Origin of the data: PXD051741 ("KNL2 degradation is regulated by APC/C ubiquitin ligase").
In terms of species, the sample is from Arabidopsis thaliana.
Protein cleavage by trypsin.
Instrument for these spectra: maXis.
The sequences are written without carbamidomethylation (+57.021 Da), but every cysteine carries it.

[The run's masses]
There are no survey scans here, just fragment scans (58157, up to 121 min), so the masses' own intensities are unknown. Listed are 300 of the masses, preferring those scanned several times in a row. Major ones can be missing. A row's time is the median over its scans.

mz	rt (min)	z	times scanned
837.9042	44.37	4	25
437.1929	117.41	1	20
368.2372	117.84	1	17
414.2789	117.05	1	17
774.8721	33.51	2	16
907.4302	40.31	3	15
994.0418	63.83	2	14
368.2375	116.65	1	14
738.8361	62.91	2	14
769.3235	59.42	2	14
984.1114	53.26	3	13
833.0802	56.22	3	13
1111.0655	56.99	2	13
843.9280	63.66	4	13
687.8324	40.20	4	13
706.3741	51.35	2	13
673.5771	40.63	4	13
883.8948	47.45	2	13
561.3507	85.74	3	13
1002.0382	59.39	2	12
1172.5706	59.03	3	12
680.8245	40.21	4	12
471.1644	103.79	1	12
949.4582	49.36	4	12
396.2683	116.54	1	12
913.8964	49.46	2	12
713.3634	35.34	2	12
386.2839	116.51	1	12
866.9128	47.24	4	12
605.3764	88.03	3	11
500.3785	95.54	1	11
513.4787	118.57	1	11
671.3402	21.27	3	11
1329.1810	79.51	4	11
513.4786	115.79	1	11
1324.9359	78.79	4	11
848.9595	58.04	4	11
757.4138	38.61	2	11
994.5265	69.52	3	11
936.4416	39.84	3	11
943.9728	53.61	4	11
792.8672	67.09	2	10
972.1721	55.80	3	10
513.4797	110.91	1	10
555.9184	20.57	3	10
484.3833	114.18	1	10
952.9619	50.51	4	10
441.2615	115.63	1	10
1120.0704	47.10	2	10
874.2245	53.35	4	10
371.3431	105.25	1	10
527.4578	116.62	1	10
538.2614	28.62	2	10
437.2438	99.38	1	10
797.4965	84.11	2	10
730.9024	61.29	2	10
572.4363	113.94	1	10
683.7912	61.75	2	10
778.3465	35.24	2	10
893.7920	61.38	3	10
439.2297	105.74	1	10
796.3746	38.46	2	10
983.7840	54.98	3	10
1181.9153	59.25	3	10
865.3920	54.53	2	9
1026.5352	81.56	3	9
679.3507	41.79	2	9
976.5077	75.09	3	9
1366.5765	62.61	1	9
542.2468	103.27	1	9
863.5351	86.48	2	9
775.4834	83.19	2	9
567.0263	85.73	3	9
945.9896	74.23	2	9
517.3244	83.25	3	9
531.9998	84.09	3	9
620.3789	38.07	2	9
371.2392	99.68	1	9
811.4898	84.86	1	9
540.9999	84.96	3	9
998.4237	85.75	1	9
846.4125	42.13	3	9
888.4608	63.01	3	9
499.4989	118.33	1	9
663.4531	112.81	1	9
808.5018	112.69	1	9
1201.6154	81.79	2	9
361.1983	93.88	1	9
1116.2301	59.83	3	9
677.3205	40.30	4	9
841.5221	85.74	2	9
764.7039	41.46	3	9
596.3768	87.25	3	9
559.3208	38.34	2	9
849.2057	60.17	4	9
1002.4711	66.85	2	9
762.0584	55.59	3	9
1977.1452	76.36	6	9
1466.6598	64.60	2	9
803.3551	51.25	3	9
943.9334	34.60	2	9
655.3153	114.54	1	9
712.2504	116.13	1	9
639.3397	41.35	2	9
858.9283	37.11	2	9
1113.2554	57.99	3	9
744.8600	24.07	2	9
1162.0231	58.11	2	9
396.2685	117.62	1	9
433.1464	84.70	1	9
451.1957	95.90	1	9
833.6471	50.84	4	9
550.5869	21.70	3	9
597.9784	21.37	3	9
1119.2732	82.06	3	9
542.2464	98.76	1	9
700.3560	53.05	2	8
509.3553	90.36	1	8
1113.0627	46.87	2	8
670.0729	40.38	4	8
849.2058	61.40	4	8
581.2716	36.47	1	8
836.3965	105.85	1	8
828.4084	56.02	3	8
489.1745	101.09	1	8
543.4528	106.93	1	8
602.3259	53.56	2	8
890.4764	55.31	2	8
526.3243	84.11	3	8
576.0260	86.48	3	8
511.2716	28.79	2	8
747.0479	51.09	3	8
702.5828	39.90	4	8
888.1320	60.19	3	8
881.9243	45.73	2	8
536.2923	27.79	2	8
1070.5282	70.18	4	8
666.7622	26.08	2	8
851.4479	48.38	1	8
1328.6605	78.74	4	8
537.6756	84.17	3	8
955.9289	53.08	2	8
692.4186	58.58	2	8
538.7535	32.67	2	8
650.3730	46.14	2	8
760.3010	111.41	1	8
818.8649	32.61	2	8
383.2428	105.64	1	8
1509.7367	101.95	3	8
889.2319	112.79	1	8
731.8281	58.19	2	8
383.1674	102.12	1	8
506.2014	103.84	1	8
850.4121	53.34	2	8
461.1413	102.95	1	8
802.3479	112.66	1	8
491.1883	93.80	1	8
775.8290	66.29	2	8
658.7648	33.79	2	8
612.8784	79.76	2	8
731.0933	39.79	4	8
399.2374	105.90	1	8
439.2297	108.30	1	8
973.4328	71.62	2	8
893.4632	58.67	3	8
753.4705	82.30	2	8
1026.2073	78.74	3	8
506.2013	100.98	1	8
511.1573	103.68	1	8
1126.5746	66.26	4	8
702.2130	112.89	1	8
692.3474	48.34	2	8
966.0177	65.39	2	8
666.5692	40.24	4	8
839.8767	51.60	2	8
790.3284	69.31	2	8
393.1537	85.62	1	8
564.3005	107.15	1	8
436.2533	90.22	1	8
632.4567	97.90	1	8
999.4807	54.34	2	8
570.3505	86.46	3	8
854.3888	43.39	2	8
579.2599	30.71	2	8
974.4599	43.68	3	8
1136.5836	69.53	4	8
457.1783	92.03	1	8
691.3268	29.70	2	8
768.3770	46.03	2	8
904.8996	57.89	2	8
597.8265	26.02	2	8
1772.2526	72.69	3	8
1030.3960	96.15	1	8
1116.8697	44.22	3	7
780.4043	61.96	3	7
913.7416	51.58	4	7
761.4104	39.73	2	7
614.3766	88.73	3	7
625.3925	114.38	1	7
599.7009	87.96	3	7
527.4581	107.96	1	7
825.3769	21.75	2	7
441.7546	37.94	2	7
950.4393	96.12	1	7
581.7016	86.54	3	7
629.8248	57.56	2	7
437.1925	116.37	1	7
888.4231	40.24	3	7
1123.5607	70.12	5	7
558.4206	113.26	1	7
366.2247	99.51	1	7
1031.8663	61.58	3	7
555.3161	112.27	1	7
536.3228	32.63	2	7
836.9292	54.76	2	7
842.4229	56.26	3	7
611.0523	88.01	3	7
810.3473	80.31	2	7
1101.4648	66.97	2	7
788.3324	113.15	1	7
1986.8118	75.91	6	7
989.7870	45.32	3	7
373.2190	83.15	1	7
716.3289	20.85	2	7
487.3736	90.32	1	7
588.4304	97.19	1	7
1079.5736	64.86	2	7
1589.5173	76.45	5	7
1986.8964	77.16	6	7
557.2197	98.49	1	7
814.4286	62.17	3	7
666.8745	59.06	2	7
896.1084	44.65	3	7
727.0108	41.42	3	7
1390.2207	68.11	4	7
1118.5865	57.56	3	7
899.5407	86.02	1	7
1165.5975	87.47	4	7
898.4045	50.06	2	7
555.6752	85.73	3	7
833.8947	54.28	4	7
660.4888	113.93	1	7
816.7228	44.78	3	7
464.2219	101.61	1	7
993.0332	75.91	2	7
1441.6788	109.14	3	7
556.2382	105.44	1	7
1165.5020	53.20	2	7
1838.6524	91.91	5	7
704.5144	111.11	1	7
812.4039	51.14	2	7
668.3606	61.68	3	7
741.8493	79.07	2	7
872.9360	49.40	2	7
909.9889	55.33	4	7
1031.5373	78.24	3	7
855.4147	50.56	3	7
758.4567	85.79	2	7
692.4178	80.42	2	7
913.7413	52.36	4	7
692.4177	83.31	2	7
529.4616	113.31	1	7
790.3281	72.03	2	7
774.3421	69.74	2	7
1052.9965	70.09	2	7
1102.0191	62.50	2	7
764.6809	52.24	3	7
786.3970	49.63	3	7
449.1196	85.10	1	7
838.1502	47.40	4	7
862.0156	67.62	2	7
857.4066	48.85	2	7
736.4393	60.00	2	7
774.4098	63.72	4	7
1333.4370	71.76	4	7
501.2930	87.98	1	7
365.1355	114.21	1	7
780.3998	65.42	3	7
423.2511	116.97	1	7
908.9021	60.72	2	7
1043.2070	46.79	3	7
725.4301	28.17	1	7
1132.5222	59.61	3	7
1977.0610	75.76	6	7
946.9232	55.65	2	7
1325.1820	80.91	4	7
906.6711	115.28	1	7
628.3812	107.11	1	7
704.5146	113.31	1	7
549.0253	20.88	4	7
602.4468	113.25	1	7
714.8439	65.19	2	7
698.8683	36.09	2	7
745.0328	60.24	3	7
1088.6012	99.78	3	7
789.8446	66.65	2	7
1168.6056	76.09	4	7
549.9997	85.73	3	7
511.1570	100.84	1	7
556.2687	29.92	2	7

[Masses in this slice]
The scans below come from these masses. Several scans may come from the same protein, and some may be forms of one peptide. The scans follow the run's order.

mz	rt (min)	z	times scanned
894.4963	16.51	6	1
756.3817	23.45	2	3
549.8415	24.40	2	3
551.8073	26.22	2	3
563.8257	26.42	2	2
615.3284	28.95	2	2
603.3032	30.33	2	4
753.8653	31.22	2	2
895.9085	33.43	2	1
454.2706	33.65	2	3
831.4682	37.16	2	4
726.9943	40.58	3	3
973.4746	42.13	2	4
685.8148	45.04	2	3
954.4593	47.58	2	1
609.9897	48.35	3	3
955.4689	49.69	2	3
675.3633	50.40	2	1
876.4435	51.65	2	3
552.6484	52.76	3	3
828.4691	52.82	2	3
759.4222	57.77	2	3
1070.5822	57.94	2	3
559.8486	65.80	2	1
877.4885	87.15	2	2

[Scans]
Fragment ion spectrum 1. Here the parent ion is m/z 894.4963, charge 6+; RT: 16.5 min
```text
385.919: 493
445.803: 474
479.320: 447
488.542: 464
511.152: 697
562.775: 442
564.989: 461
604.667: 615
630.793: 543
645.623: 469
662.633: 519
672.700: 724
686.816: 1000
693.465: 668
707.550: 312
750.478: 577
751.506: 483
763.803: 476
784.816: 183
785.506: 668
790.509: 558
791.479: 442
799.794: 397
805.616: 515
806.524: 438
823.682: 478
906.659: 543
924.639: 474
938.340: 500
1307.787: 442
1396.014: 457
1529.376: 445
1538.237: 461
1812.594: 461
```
Best match: unassigned

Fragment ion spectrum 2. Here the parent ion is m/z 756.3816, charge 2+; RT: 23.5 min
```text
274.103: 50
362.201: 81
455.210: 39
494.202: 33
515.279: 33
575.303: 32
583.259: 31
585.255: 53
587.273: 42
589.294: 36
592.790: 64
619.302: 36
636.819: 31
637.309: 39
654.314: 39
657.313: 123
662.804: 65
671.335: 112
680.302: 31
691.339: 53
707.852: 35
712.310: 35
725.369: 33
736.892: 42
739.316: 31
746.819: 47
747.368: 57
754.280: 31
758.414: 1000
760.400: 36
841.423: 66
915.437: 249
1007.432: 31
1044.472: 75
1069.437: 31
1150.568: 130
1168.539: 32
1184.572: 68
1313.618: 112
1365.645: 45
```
Best match: VVEGWNRPPDTNK
Certainty: 90%
Protein: Vacuolar protein sorting-associated protein 54, chloroplastic (VPS54, F4JT76)
Ion assignments: b10 (1150.568); y11(2+) (657.313); y11 (1313.618); y6 (671.335); y3 (362.201); y10 (1184.572); b7 (841.423); y10(2+) (592.790); precursor-H2O(2+) (747.368); b12 (1365.645); y6-NH3 (654.314)

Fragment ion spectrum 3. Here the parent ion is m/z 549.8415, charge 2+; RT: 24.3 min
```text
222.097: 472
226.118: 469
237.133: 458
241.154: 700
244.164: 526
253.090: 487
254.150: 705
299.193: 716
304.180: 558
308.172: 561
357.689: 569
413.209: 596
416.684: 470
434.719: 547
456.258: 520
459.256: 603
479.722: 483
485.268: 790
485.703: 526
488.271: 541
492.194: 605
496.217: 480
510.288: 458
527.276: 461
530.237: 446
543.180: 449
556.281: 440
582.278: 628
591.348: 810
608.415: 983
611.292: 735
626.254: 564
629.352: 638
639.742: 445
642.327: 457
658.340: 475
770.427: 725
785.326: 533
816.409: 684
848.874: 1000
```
Best match: LLAHLHGLPK
Certainty: 60%
Protein: Vacuolar protein sorting-associated protein 54, chloroplastic (VPS54, F4JT76), if the peptide is right
Ion assignments: y2 (244.164)

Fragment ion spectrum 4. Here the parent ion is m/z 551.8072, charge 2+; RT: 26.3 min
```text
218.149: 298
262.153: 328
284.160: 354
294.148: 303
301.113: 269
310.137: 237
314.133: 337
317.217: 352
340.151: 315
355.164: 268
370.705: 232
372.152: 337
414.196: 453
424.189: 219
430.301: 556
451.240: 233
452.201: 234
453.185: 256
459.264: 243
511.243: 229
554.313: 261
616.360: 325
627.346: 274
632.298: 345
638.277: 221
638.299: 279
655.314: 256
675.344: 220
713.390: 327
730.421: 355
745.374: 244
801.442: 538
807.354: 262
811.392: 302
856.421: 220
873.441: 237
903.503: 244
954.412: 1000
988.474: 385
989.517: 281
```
Best match: LSTANADIVAK
Certainty: 99%
Protein: Filament-like plant protein 4 (FPP4, Q0WSY2)
Ion assignments: y4 (430.301); y8 (801.442); NADI internal (414.196); b3-H2O (284.160); y3 (317.217); ANAD internal (372.152); y6 (616.360); y2 (218.149); y10 (989.517); NAD internal (301.113)

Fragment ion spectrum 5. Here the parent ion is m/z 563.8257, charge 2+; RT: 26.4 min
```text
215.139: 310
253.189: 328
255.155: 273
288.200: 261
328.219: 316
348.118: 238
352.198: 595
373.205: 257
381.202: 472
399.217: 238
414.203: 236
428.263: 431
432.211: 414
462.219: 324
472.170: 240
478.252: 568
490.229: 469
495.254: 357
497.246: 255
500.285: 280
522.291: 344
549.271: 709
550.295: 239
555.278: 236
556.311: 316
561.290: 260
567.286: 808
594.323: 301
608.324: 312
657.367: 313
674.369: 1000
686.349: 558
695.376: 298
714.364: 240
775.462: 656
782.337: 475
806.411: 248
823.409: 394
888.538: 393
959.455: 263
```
Best match: THLETITLAK
Certainty: 90%
Protein: Filament-like plant protein 4 (FPP4, Q0WSY2)
Ion assignments: y7 (775.462); b3 (352.198); y8 (888.538); b6 (695.376)

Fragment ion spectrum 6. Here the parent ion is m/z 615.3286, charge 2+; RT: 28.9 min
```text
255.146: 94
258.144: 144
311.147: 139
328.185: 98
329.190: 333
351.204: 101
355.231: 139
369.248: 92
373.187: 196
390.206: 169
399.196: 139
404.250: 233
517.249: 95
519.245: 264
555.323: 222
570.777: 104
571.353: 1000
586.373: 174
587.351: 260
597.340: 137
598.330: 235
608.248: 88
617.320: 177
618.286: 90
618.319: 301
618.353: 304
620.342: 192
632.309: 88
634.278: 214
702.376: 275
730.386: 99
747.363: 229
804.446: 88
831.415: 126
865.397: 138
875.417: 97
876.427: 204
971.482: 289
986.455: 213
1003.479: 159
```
Best match: LLQQLDEQSR
Certainty: 99%
Protein: RNA cytidine acetyltransferase 2 (At3g57940, Q9M2Q4)
Ion assignments: y4 (519.245); y6 (747.363); y5 (634.278); y8-NH3 (986.455); y3-NH3 (373.187); y3 (390.206); y8 (1003.479); b3 (355.231); y7 (875.417)

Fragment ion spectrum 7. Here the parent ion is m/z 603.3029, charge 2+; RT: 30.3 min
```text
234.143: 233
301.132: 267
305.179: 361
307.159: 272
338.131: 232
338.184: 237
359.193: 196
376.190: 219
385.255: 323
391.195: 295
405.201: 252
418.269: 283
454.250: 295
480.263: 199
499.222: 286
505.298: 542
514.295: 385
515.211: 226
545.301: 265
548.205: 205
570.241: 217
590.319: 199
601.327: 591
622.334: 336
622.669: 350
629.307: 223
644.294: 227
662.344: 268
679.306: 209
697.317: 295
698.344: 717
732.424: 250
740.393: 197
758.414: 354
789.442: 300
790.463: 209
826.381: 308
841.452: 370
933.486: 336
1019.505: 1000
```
Best match: SVDDGGGLSLASK
Certainty: 99%
Protein: Vacuolar protein sorting-associated protein 54, chloroplastic (VPS54, F4JT76)
Ion assignments: y11 (1019.505); y5 (505.298); y3 (305.179); y9 (789.442); y4 (418.269); y8 (732.424); y2 (234.143); SLAS internal (359.193)

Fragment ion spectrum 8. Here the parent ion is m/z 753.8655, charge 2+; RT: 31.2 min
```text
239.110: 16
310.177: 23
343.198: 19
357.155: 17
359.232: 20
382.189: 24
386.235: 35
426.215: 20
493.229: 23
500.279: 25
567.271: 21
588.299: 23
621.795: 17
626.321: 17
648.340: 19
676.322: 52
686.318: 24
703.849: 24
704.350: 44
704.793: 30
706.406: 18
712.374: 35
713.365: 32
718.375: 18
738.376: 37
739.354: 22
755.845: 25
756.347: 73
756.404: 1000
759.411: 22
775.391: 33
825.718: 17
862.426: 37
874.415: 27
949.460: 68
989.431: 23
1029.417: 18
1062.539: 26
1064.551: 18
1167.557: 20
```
Best match: ESEVLSSVSPTESR
Certainty: 90%
Protein: Translocase of chloroplast 120, chloroplastic (TOC120, Q9LUS2)
Ion assignments: y9 (949.460); y6 (676.322); y8 (862.426); y7 (775.391); y10 (1062.539)

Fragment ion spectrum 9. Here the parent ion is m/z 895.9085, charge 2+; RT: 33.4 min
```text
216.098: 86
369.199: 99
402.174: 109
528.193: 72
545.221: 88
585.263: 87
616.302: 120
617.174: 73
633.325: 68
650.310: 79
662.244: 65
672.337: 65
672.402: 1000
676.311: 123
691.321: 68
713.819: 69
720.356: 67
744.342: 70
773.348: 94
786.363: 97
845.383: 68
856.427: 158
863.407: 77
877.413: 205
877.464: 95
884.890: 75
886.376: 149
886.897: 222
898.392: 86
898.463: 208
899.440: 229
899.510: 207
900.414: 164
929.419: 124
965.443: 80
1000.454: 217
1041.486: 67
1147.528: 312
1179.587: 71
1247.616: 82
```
Best match: ENTEAVFAACEVTHGR
Certainty: 90%
Protein: Vacuolar protein sorting-associated protein 54, chloroplastic (VPS54, F4JT76)
Ion assignments: y10 (1147.528); precursor-H2O(2+) (886.897); y9 (1000.454); y8 (929.419); y3 (369.199); b7-H2O (773.348); b5 (545.221); a2 (216.098); y12-H2O(2+) (650.310); b5-NH3 (528.193); b8-NH3 (845.383)

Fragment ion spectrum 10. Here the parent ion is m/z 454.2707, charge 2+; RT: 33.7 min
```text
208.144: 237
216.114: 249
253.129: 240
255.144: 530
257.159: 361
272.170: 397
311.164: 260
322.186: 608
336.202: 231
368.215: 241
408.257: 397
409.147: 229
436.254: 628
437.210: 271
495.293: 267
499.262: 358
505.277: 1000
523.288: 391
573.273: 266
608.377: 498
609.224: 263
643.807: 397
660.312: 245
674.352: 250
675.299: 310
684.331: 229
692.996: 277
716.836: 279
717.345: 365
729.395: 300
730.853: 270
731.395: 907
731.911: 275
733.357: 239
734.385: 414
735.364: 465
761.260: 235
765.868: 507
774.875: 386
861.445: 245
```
Best match: unidentified

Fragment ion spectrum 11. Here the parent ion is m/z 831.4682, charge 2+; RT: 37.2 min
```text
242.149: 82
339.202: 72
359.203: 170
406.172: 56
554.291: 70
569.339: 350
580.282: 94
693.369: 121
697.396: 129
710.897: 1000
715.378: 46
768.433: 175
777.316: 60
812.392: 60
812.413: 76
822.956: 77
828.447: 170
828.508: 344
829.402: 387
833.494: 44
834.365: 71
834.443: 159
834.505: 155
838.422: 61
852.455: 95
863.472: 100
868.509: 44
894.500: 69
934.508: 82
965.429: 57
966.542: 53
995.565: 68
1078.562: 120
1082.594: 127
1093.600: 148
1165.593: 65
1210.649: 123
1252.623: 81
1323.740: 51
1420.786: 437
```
Best match: LQPIQSQVAQPLPSR
Certainty: 99%
Protein: Nonsense-mediated mRNA decay factor SMG7 (SMG7, A9QM73)
Ion assignments: y13(2+) (710.897); y13 (1420.786); y5 (569.339); y7 (768.433); y3 (359.203); b10 (1093.600); y6 (697.396); y10 (1082.594); y11 (1210.649); b2 (242.149); precursor-NH3(2+) (822.956); b3 (339.202); PIQSQ internal (554.291); b8 (894.500); y9 (995.565); y12 (1323.740)

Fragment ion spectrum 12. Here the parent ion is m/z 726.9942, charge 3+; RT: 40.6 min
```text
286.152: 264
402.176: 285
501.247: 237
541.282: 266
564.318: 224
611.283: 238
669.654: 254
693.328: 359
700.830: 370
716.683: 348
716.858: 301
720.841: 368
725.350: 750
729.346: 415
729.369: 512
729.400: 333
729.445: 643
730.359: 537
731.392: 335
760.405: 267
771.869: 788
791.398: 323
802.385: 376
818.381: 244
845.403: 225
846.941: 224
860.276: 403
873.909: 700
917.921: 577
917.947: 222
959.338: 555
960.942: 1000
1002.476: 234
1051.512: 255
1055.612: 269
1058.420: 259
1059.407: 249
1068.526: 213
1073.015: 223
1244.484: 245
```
Best match: EESSGFDQESHVSGLAACLR
Certainty: 90%
Protein: a variant or close relative of Vacuolar protein sorting-associated protein 54, chloroplastic (VPS54, F4JT76)
Ion assignments: y18(2+) (960.942); y14(2+) (771.869); y16(2+) (873.909); y7 (760.405); y15(2+) (845.403)

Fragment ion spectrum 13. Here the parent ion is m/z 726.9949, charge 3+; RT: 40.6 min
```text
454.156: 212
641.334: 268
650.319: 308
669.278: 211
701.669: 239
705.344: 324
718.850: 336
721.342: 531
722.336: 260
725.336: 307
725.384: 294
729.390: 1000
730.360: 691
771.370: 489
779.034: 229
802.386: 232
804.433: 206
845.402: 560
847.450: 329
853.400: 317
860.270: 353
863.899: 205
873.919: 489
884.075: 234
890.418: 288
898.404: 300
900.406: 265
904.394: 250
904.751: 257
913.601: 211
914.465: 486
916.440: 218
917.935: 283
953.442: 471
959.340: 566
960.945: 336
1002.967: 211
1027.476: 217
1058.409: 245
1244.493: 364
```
The same precursor as scan 12 and at about the same time. The peaks in common include that scan's y15(2+), y16(2+) and y18(2+).
Best match: EESSGFDQESHVSGLAACLR
Certainty: 90%
Protein: a variant or close relative of Vacuolar protein sorting-associated protein 54, chloroplastic (VPS54, F4JT76)
Ion assignments: y15(2+) (845.402); y16(2+) (873.919); y18(2+) (960.945); y8 (847.450); y13-H2O(2+) (705.344); y12(2+) (650.319); y12-H2O(2+) (641.334)

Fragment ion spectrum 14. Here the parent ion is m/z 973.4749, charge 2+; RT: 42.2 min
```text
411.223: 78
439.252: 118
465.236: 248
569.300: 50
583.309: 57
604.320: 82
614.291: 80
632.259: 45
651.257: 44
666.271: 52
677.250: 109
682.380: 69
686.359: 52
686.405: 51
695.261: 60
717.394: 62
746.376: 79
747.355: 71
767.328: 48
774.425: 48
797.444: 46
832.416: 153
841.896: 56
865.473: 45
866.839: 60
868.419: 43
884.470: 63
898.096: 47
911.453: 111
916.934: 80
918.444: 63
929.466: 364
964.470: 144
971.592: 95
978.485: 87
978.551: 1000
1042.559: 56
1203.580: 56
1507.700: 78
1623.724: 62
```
Best match: LPLN(+0.98)GSLTSGSGDQNSELR
Certainty: 85%
Protein: Vacuolar protein sorting-associated protein 54, chloroplastic (VPS54, F4JT76)
Ion assignments: precursor-H2O(2+) (964.470); b4 (439.252); y18(2+) (916.934); y6 (746.376); y15 (1507.700); y8 (918.444); b9 (884.470); b6 (583.309); b8 (797.444); y17(2+) (868.419)

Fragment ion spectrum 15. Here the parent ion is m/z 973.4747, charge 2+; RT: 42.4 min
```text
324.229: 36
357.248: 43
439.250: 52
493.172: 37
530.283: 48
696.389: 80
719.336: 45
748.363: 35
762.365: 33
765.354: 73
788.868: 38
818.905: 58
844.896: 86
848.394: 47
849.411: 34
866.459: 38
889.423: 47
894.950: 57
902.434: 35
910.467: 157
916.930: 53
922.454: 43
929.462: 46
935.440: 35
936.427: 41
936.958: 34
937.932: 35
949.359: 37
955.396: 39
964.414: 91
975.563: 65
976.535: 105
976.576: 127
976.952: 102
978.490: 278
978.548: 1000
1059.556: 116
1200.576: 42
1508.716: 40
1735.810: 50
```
Best match: LPLN(+0.98)GSLTSGSGDQNSELR
Certainty: 90%
Protein: Vacuolar protein sorting-associated protein 54, chloroplastic (VPS54, F4JT76)
Ion assignments: b7 (696.389); y18(2+) (916.930); b4 (439.250); y17 (1735.810); b13 (1200.576); b9-H2O (866.459); b3 (324.229)

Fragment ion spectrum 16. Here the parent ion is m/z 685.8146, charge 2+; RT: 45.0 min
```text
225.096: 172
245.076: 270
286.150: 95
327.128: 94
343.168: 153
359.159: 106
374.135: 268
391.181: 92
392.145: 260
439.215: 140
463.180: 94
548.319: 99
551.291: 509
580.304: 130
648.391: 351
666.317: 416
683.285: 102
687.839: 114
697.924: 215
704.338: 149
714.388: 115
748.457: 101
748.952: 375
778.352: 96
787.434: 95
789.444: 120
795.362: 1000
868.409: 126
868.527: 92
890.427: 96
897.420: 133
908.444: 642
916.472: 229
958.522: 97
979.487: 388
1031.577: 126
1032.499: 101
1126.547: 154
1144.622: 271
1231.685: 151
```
Best match: EDFALEDGATFR
Certainty: 99%
Protein: Vacuolar protein sorting-associated protein 54, chloroplastic (VPS54, F4JT76)
Ion assignments: y7 (795.362); y8 (908.444); y5 (551.291); y6 (666.317); y9 (979.487); b2 (245.076); b3-H2O (374.135); b3 (392.145); y10 (1126.547); y8-H2O (890.427); b4 (463.180)

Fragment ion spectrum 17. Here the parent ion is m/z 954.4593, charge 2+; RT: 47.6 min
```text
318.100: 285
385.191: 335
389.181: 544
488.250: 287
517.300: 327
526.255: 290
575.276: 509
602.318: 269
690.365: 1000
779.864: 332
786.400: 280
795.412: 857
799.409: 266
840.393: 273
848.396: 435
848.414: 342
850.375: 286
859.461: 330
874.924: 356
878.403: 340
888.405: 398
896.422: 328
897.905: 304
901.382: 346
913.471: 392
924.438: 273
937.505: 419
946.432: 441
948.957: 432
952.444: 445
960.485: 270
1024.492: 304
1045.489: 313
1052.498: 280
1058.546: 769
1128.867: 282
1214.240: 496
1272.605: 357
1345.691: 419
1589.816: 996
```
Best match: SACPFSSLNENLALQEK
Certainty: 90%
Protein: Vacuolar protein sorting-associated protein 54, chloroplastic (VPS54, F4JT76)
Ion assignments: y14 (1589.816); y14(2+) (795.412); y9 (1058.546); y12 (1345.691); y4 (517.300); b8 (850.375); y14-H2O(2+) (786.400)

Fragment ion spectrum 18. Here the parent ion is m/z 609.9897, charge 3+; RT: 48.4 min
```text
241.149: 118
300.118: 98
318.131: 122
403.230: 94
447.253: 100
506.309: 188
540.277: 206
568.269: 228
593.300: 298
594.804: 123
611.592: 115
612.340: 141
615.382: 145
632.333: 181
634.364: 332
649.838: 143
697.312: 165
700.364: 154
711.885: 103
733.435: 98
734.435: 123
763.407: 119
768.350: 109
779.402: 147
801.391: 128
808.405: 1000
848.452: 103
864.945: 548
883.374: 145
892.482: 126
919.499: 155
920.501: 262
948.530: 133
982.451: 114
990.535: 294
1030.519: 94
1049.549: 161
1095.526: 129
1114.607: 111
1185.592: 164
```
Best match: VLSETLHEADVQAIFR
Certainty: 99%
Protein: Vacuolar protein sorting-associated protein 54, chloroplastic (VPS54, F4JT76)
Ion assignments: y14(2+) (808.405); y15(2+) (864.945); y5 (634.364); y10(2+) (593.300); y4 (506.309); y10 (1185.592); y8 (919.499); y12(2+) (700.364); y11(2+) (649.838); b10 (1095.526); SET internal (318.131); y7 (848.452); SET-H2O internal (300.118); y6 (733.435); y9-H2O (1030.519)

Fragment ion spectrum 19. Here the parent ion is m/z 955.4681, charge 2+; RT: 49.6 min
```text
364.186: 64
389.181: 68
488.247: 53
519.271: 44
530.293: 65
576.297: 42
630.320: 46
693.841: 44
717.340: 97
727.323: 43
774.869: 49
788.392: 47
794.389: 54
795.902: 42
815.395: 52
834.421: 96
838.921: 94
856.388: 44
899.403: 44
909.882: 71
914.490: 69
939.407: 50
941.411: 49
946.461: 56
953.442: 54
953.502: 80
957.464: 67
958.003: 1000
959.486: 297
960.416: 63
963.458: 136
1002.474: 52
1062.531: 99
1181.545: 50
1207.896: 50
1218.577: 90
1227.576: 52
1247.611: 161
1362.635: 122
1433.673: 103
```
Best match: LYSIADGQVESIDGDLSK
Certainty: 90%
Protein: Villin-3 (VLN3, O81645)
Ion assignments: y12 (1247.611); y9 (963.458); y13 (1362.635); y14 (1433.673); y10 (1062.531); y14(2+) (717.340); y8 (834.421); b5-H2O (530.293); b3 (364.186); precursor-H2O(2+) (946.461); y5 (519.271)

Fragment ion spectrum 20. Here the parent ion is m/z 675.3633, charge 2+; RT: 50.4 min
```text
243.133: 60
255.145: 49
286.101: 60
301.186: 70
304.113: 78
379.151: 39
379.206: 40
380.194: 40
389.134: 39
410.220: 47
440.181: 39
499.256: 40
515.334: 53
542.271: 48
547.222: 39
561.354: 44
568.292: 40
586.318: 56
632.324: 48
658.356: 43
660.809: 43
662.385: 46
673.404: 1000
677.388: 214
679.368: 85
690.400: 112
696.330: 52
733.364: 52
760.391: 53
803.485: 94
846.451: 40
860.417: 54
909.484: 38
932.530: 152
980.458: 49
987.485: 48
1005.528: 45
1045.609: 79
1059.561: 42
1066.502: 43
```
Best match: SSELEIELTSLK selected as M+1
Certainty: 90%
Protein: Filament-like plant protein 4 (FPP4, Q0WSY2)
Ion assignments: y8 (932.530); y6 (690.400); y7 (803.485); y9 (1045.609); b3 (304.113); b3-H2O (286.101); y5 (561.354)

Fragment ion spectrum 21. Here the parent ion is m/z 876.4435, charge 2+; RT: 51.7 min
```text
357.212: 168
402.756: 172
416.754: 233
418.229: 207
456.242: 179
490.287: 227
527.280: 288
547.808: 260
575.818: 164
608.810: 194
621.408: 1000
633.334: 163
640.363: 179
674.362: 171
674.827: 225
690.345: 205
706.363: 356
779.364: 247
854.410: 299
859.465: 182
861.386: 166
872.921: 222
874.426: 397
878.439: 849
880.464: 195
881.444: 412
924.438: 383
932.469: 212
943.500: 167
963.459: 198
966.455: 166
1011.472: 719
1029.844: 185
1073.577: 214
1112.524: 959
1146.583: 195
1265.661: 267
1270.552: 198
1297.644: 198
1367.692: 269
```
Best match: AEALAALTSAFNSSPSSK
Certainty: 90%
Protein: Villin-3 (VLN3, O81645)
Ion assignments: y11 (1112.524); y10 (1011.472); y9 (924.438); b6 (527.280); y14 (1367.692); y4 (418.229); b7 (640.363); b5 (456.242); AALT internal (357.212)

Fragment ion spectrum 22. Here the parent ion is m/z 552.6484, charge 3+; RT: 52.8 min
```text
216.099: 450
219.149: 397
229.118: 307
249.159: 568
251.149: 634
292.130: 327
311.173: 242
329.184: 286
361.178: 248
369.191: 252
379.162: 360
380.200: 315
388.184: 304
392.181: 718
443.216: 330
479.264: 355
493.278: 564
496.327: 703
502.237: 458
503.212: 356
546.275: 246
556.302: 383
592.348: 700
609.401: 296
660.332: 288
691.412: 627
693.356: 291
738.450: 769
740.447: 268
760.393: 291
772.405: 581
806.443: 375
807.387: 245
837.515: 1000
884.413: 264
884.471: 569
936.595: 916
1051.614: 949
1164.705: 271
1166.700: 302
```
Best match: LSQYLDVVELHLVK
Certainty: 99%
Protein: Vacuolar protein sorting-associated protein 54, chloroplastic (VPS54, F4JT76)
Ion assignments: y7 (837.515); y9 (1051.614); y8 (936.595); y6 (738.450); YLD internal (392.181); y4 (496.327); ELHL internal (493.278); SQY internal (379.162); VELH internal (479.264); DVVE internal (443.216); y5 (609.401); b3 (329.184); y10 (1164.705); b3-H2O (311.173)

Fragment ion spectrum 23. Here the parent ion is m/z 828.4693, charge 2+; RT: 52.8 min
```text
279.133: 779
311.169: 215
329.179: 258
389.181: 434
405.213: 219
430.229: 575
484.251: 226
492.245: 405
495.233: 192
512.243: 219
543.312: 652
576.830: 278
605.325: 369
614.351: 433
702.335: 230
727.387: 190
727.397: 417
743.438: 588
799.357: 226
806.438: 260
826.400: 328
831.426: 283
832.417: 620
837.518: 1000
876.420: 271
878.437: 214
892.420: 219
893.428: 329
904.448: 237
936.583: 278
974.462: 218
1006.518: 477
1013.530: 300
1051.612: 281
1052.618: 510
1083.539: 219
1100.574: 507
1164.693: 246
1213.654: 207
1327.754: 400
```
Same neutral mass as scan 22, in a different charge state and at about the same time. Recurring here: scan 22's b3, y7, y8, y9 and y10.
Best match: LSQYLDVVELHLVK
Certainty: 90%
Protein: Vacuolar protein sorting-associated protein 54, chloroplastic (VPS54, F4JT76)
Ion assignments: y7 (837.518); b4 (492.245); y11 (1327.754); b5 (605.325); y9 (1051.612); y8 (936.583); b3 (329.179); y10 (1164.693); b6-H2O (702.335); QYL internal (405.213); b3-H2O (311.169)

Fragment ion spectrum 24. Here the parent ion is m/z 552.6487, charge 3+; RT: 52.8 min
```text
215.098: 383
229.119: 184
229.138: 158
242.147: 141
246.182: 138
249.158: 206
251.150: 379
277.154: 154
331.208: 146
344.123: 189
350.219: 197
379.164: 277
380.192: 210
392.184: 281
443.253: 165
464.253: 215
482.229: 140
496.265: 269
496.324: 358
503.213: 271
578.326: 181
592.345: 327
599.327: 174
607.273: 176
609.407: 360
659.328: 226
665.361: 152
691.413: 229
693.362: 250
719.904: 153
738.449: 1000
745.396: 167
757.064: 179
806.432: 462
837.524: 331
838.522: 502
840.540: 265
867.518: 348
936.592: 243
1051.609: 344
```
The same neutral mass as scan 23, at another charge and at about the same time. Shared peaks include that scan's y7, y8 and y9.
Best match: LSQYLDVVELHLVK
Certainty: 99%
Protein: Vacuolar protein sorting-associated protein 54, chloroplastic (VPS54, F4JT76)
Ion assignments: y6 (738.449); y5 (609.407); y4 (496.324); y9 (1051.609); y7 (837.524); YLD internal (392.184); SQY internal (379.164); y8 (936.592); ELH internal (380.192); HLV internal (350.219); y12-NH3(2+) (719.904); y2 (246.182)

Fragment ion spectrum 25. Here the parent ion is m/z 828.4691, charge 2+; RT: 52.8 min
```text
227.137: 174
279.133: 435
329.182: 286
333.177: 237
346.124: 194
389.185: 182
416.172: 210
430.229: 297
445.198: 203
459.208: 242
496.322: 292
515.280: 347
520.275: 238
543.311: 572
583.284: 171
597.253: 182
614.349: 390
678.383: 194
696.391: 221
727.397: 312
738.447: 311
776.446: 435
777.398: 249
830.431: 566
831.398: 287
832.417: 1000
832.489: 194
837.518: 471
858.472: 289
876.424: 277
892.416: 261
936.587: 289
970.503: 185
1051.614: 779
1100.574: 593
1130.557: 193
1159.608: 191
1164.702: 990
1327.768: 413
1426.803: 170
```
The same neutral mass as scan 22, in a different charge state and at about the same time. Shared peaks include scan 22's b3, y4, y6, y7, y8, y9 and y10.
Best match: LSQYLDVVELHLVK
Certainty: 99%
Protein: Vacuolar protein sorting-associated protein 54, chloroplastic (VPS54, F4JT76)
Ion assignments: y10 (1164.702); y9 (1051.614); y7 (837.518); y11 (1327.768); y6 (738.447); y4 (496.322); y8 (936.587); b3 (329.182)

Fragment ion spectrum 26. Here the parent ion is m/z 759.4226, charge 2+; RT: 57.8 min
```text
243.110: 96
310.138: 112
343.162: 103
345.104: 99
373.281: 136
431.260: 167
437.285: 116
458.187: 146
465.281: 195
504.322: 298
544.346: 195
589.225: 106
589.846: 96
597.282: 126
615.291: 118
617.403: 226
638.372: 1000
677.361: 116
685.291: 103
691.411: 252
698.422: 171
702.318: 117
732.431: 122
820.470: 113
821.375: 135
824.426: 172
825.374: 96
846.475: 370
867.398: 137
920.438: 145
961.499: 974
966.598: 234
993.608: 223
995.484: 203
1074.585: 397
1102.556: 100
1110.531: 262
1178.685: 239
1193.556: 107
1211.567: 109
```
Best match: AGNPPDPNLLQLLR
Certainty: 60%
Protein: Nonsense-mediated mRNA decay factor SMG7 (SMG7, A9QM73), if the peptide is right
Ion assignments: y11(2+) (638.372); y10 (1178.685); y8 (966.598); PPD internal (310.138); y10(2+) (589.846); b3 (243.110)

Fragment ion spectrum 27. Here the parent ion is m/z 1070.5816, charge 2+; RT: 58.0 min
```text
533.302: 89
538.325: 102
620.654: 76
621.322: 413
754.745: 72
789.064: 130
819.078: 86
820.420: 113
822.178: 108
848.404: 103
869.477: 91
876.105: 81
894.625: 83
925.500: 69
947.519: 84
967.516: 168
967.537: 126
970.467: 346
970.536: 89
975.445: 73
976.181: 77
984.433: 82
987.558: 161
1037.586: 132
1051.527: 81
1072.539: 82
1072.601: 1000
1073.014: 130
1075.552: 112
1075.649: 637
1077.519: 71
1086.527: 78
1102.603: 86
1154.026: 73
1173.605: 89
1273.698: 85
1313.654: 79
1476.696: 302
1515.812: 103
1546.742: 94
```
Best match: IDPVLSSGVVADGLGVQSSLAR
Certainty: 90%
Protein: a variant or close relative of Nonsense-mediated mRNA decay factor SMG7 (SMG7, A9QM73)
Ion assignments: y10 (987.558); b10 (967.537); y16 (1515.812); b5 (538.325); y12 (1173.605); y10-NH3 (970.536); y5 (533.302); y11 (1102.603); y20-H2O(2+) (947.519)

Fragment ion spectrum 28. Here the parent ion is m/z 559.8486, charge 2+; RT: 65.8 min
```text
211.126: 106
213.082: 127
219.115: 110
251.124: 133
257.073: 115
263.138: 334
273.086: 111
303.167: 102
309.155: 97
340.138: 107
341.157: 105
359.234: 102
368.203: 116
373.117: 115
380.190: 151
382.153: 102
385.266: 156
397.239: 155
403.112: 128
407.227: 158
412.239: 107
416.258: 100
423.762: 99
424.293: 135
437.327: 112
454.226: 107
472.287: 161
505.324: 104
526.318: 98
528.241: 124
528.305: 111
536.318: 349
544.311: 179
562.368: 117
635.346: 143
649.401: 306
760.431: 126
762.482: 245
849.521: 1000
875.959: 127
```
Best match: VGISILTFLR
Certainty: 90%
Protein: DNA (cytosine-5)-methyltransferase 1 (DMT1, P34881)
Ion assignments: y7 (849.521); y4 (536.318); y5 (649.401); y6 (762.482); y7-H2O(2+) (416.258)

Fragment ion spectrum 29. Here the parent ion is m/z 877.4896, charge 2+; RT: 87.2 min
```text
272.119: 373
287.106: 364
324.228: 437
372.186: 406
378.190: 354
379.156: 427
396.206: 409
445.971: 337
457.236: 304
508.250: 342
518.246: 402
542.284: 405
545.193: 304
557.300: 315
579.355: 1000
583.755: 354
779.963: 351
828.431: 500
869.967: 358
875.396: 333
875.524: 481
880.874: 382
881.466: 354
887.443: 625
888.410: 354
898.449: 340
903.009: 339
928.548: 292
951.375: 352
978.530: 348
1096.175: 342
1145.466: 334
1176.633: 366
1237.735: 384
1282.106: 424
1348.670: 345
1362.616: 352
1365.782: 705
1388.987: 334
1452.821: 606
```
Best match: TLSSEAFVNLLTAIFK
Certainty: 90%
Protein: Vacuolar protein sorting-associated protein 54, chloroplastic (VPS54, F4JT76)
Ion assignments: y5 (579.355); y12 (1365.782); y13 (1452.821); b5 (518.246)

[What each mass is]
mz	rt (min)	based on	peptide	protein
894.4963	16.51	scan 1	no label	-
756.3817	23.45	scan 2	VVEGWNRPPDTNK	VPS54
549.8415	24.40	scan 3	LLAHLHGLPK (uncertain)	VPS54, if the peptide is right
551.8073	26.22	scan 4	LSTANADIVAK	FPP4
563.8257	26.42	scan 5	THLETITLAK	FPP4
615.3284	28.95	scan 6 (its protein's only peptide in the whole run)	LLQQLDEQSR	At3g57940 (rests on one peptide)
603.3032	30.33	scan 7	SVDDGGGLSLASK	VPS54
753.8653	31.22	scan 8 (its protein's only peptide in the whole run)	ESEVLSSVSPTESR	TOC120 (rests on one peptide)
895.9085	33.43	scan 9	ENTEAVFAACEVTHGR	VPS54
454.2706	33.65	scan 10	no label	-
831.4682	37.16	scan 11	LQPIQSQVAQPLPSR	SMG7
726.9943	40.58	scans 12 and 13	EESSGFDQESHVSGLAACLR	a variant or close relative of VPS54
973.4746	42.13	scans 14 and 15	LPLN(+0.98)GSLTSGSGDQNSELR	VPS54
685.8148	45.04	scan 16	EDFALEDGATFR	VPS54
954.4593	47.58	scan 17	SACPFSSLNENLALQEK	VPS54
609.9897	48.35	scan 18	VLSETLHEADVQAIFR	VPS54
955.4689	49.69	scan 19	LYSIADGQVESIDGDLSK	VLN3
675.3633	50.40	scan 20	SSELEIELTSLK selected as M+1	FPP4
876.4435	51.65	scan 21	AEALAALTSAFNSSPSSK	VLN3
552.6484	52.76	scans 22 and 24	LSQYLDVVELHLVK	VPS54
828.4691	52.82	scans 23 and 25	LSQYLDVVELHLVK	VPS54
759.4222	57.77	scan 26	AGNPPDPNLLQLLR (uncertain)	SMG7, if the peptide is right
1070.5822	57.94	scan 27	IDPVLSSGVVADGLGVQSSLAR	a variant or close relative of SMG7
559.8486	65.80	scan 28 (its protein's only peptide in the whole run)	VGISILTFLR	DMT1 (rests on one peptide)
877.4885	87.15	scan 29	TLSSEAFVNLLTAIFK	VPS54

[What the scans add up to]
- Scans 2, 7, 9, 12, 13, 14, 15, 16, 17, 18, 22, 23, 24, 25 and 29: 10 peptides of Vacuolar protein sorting-associated protein 54, chloroplastic (VPS54, F4JT76) or of its close relatives. Scan 3 may belong here too.
- Scans 4, 5 and 20: 3 peptides of Filament-like plant protein 4 (FPP4, Q0WSY2). These scans cover residues 72-82, 112-121 and 801-812 of its 982 residues.
- Scans 11 and 27: 2 peptides of Nonsense-mediated mRNA decay factor SMG7 (SMG7, A9QM73) or of its close relatives. Scan 26 may belong here too.
- Scans 19 and 21: 2 peptides of Villin-3 (VLN3, O81645). These scans cover residues 256-273 and 796-813 of its 965 residues.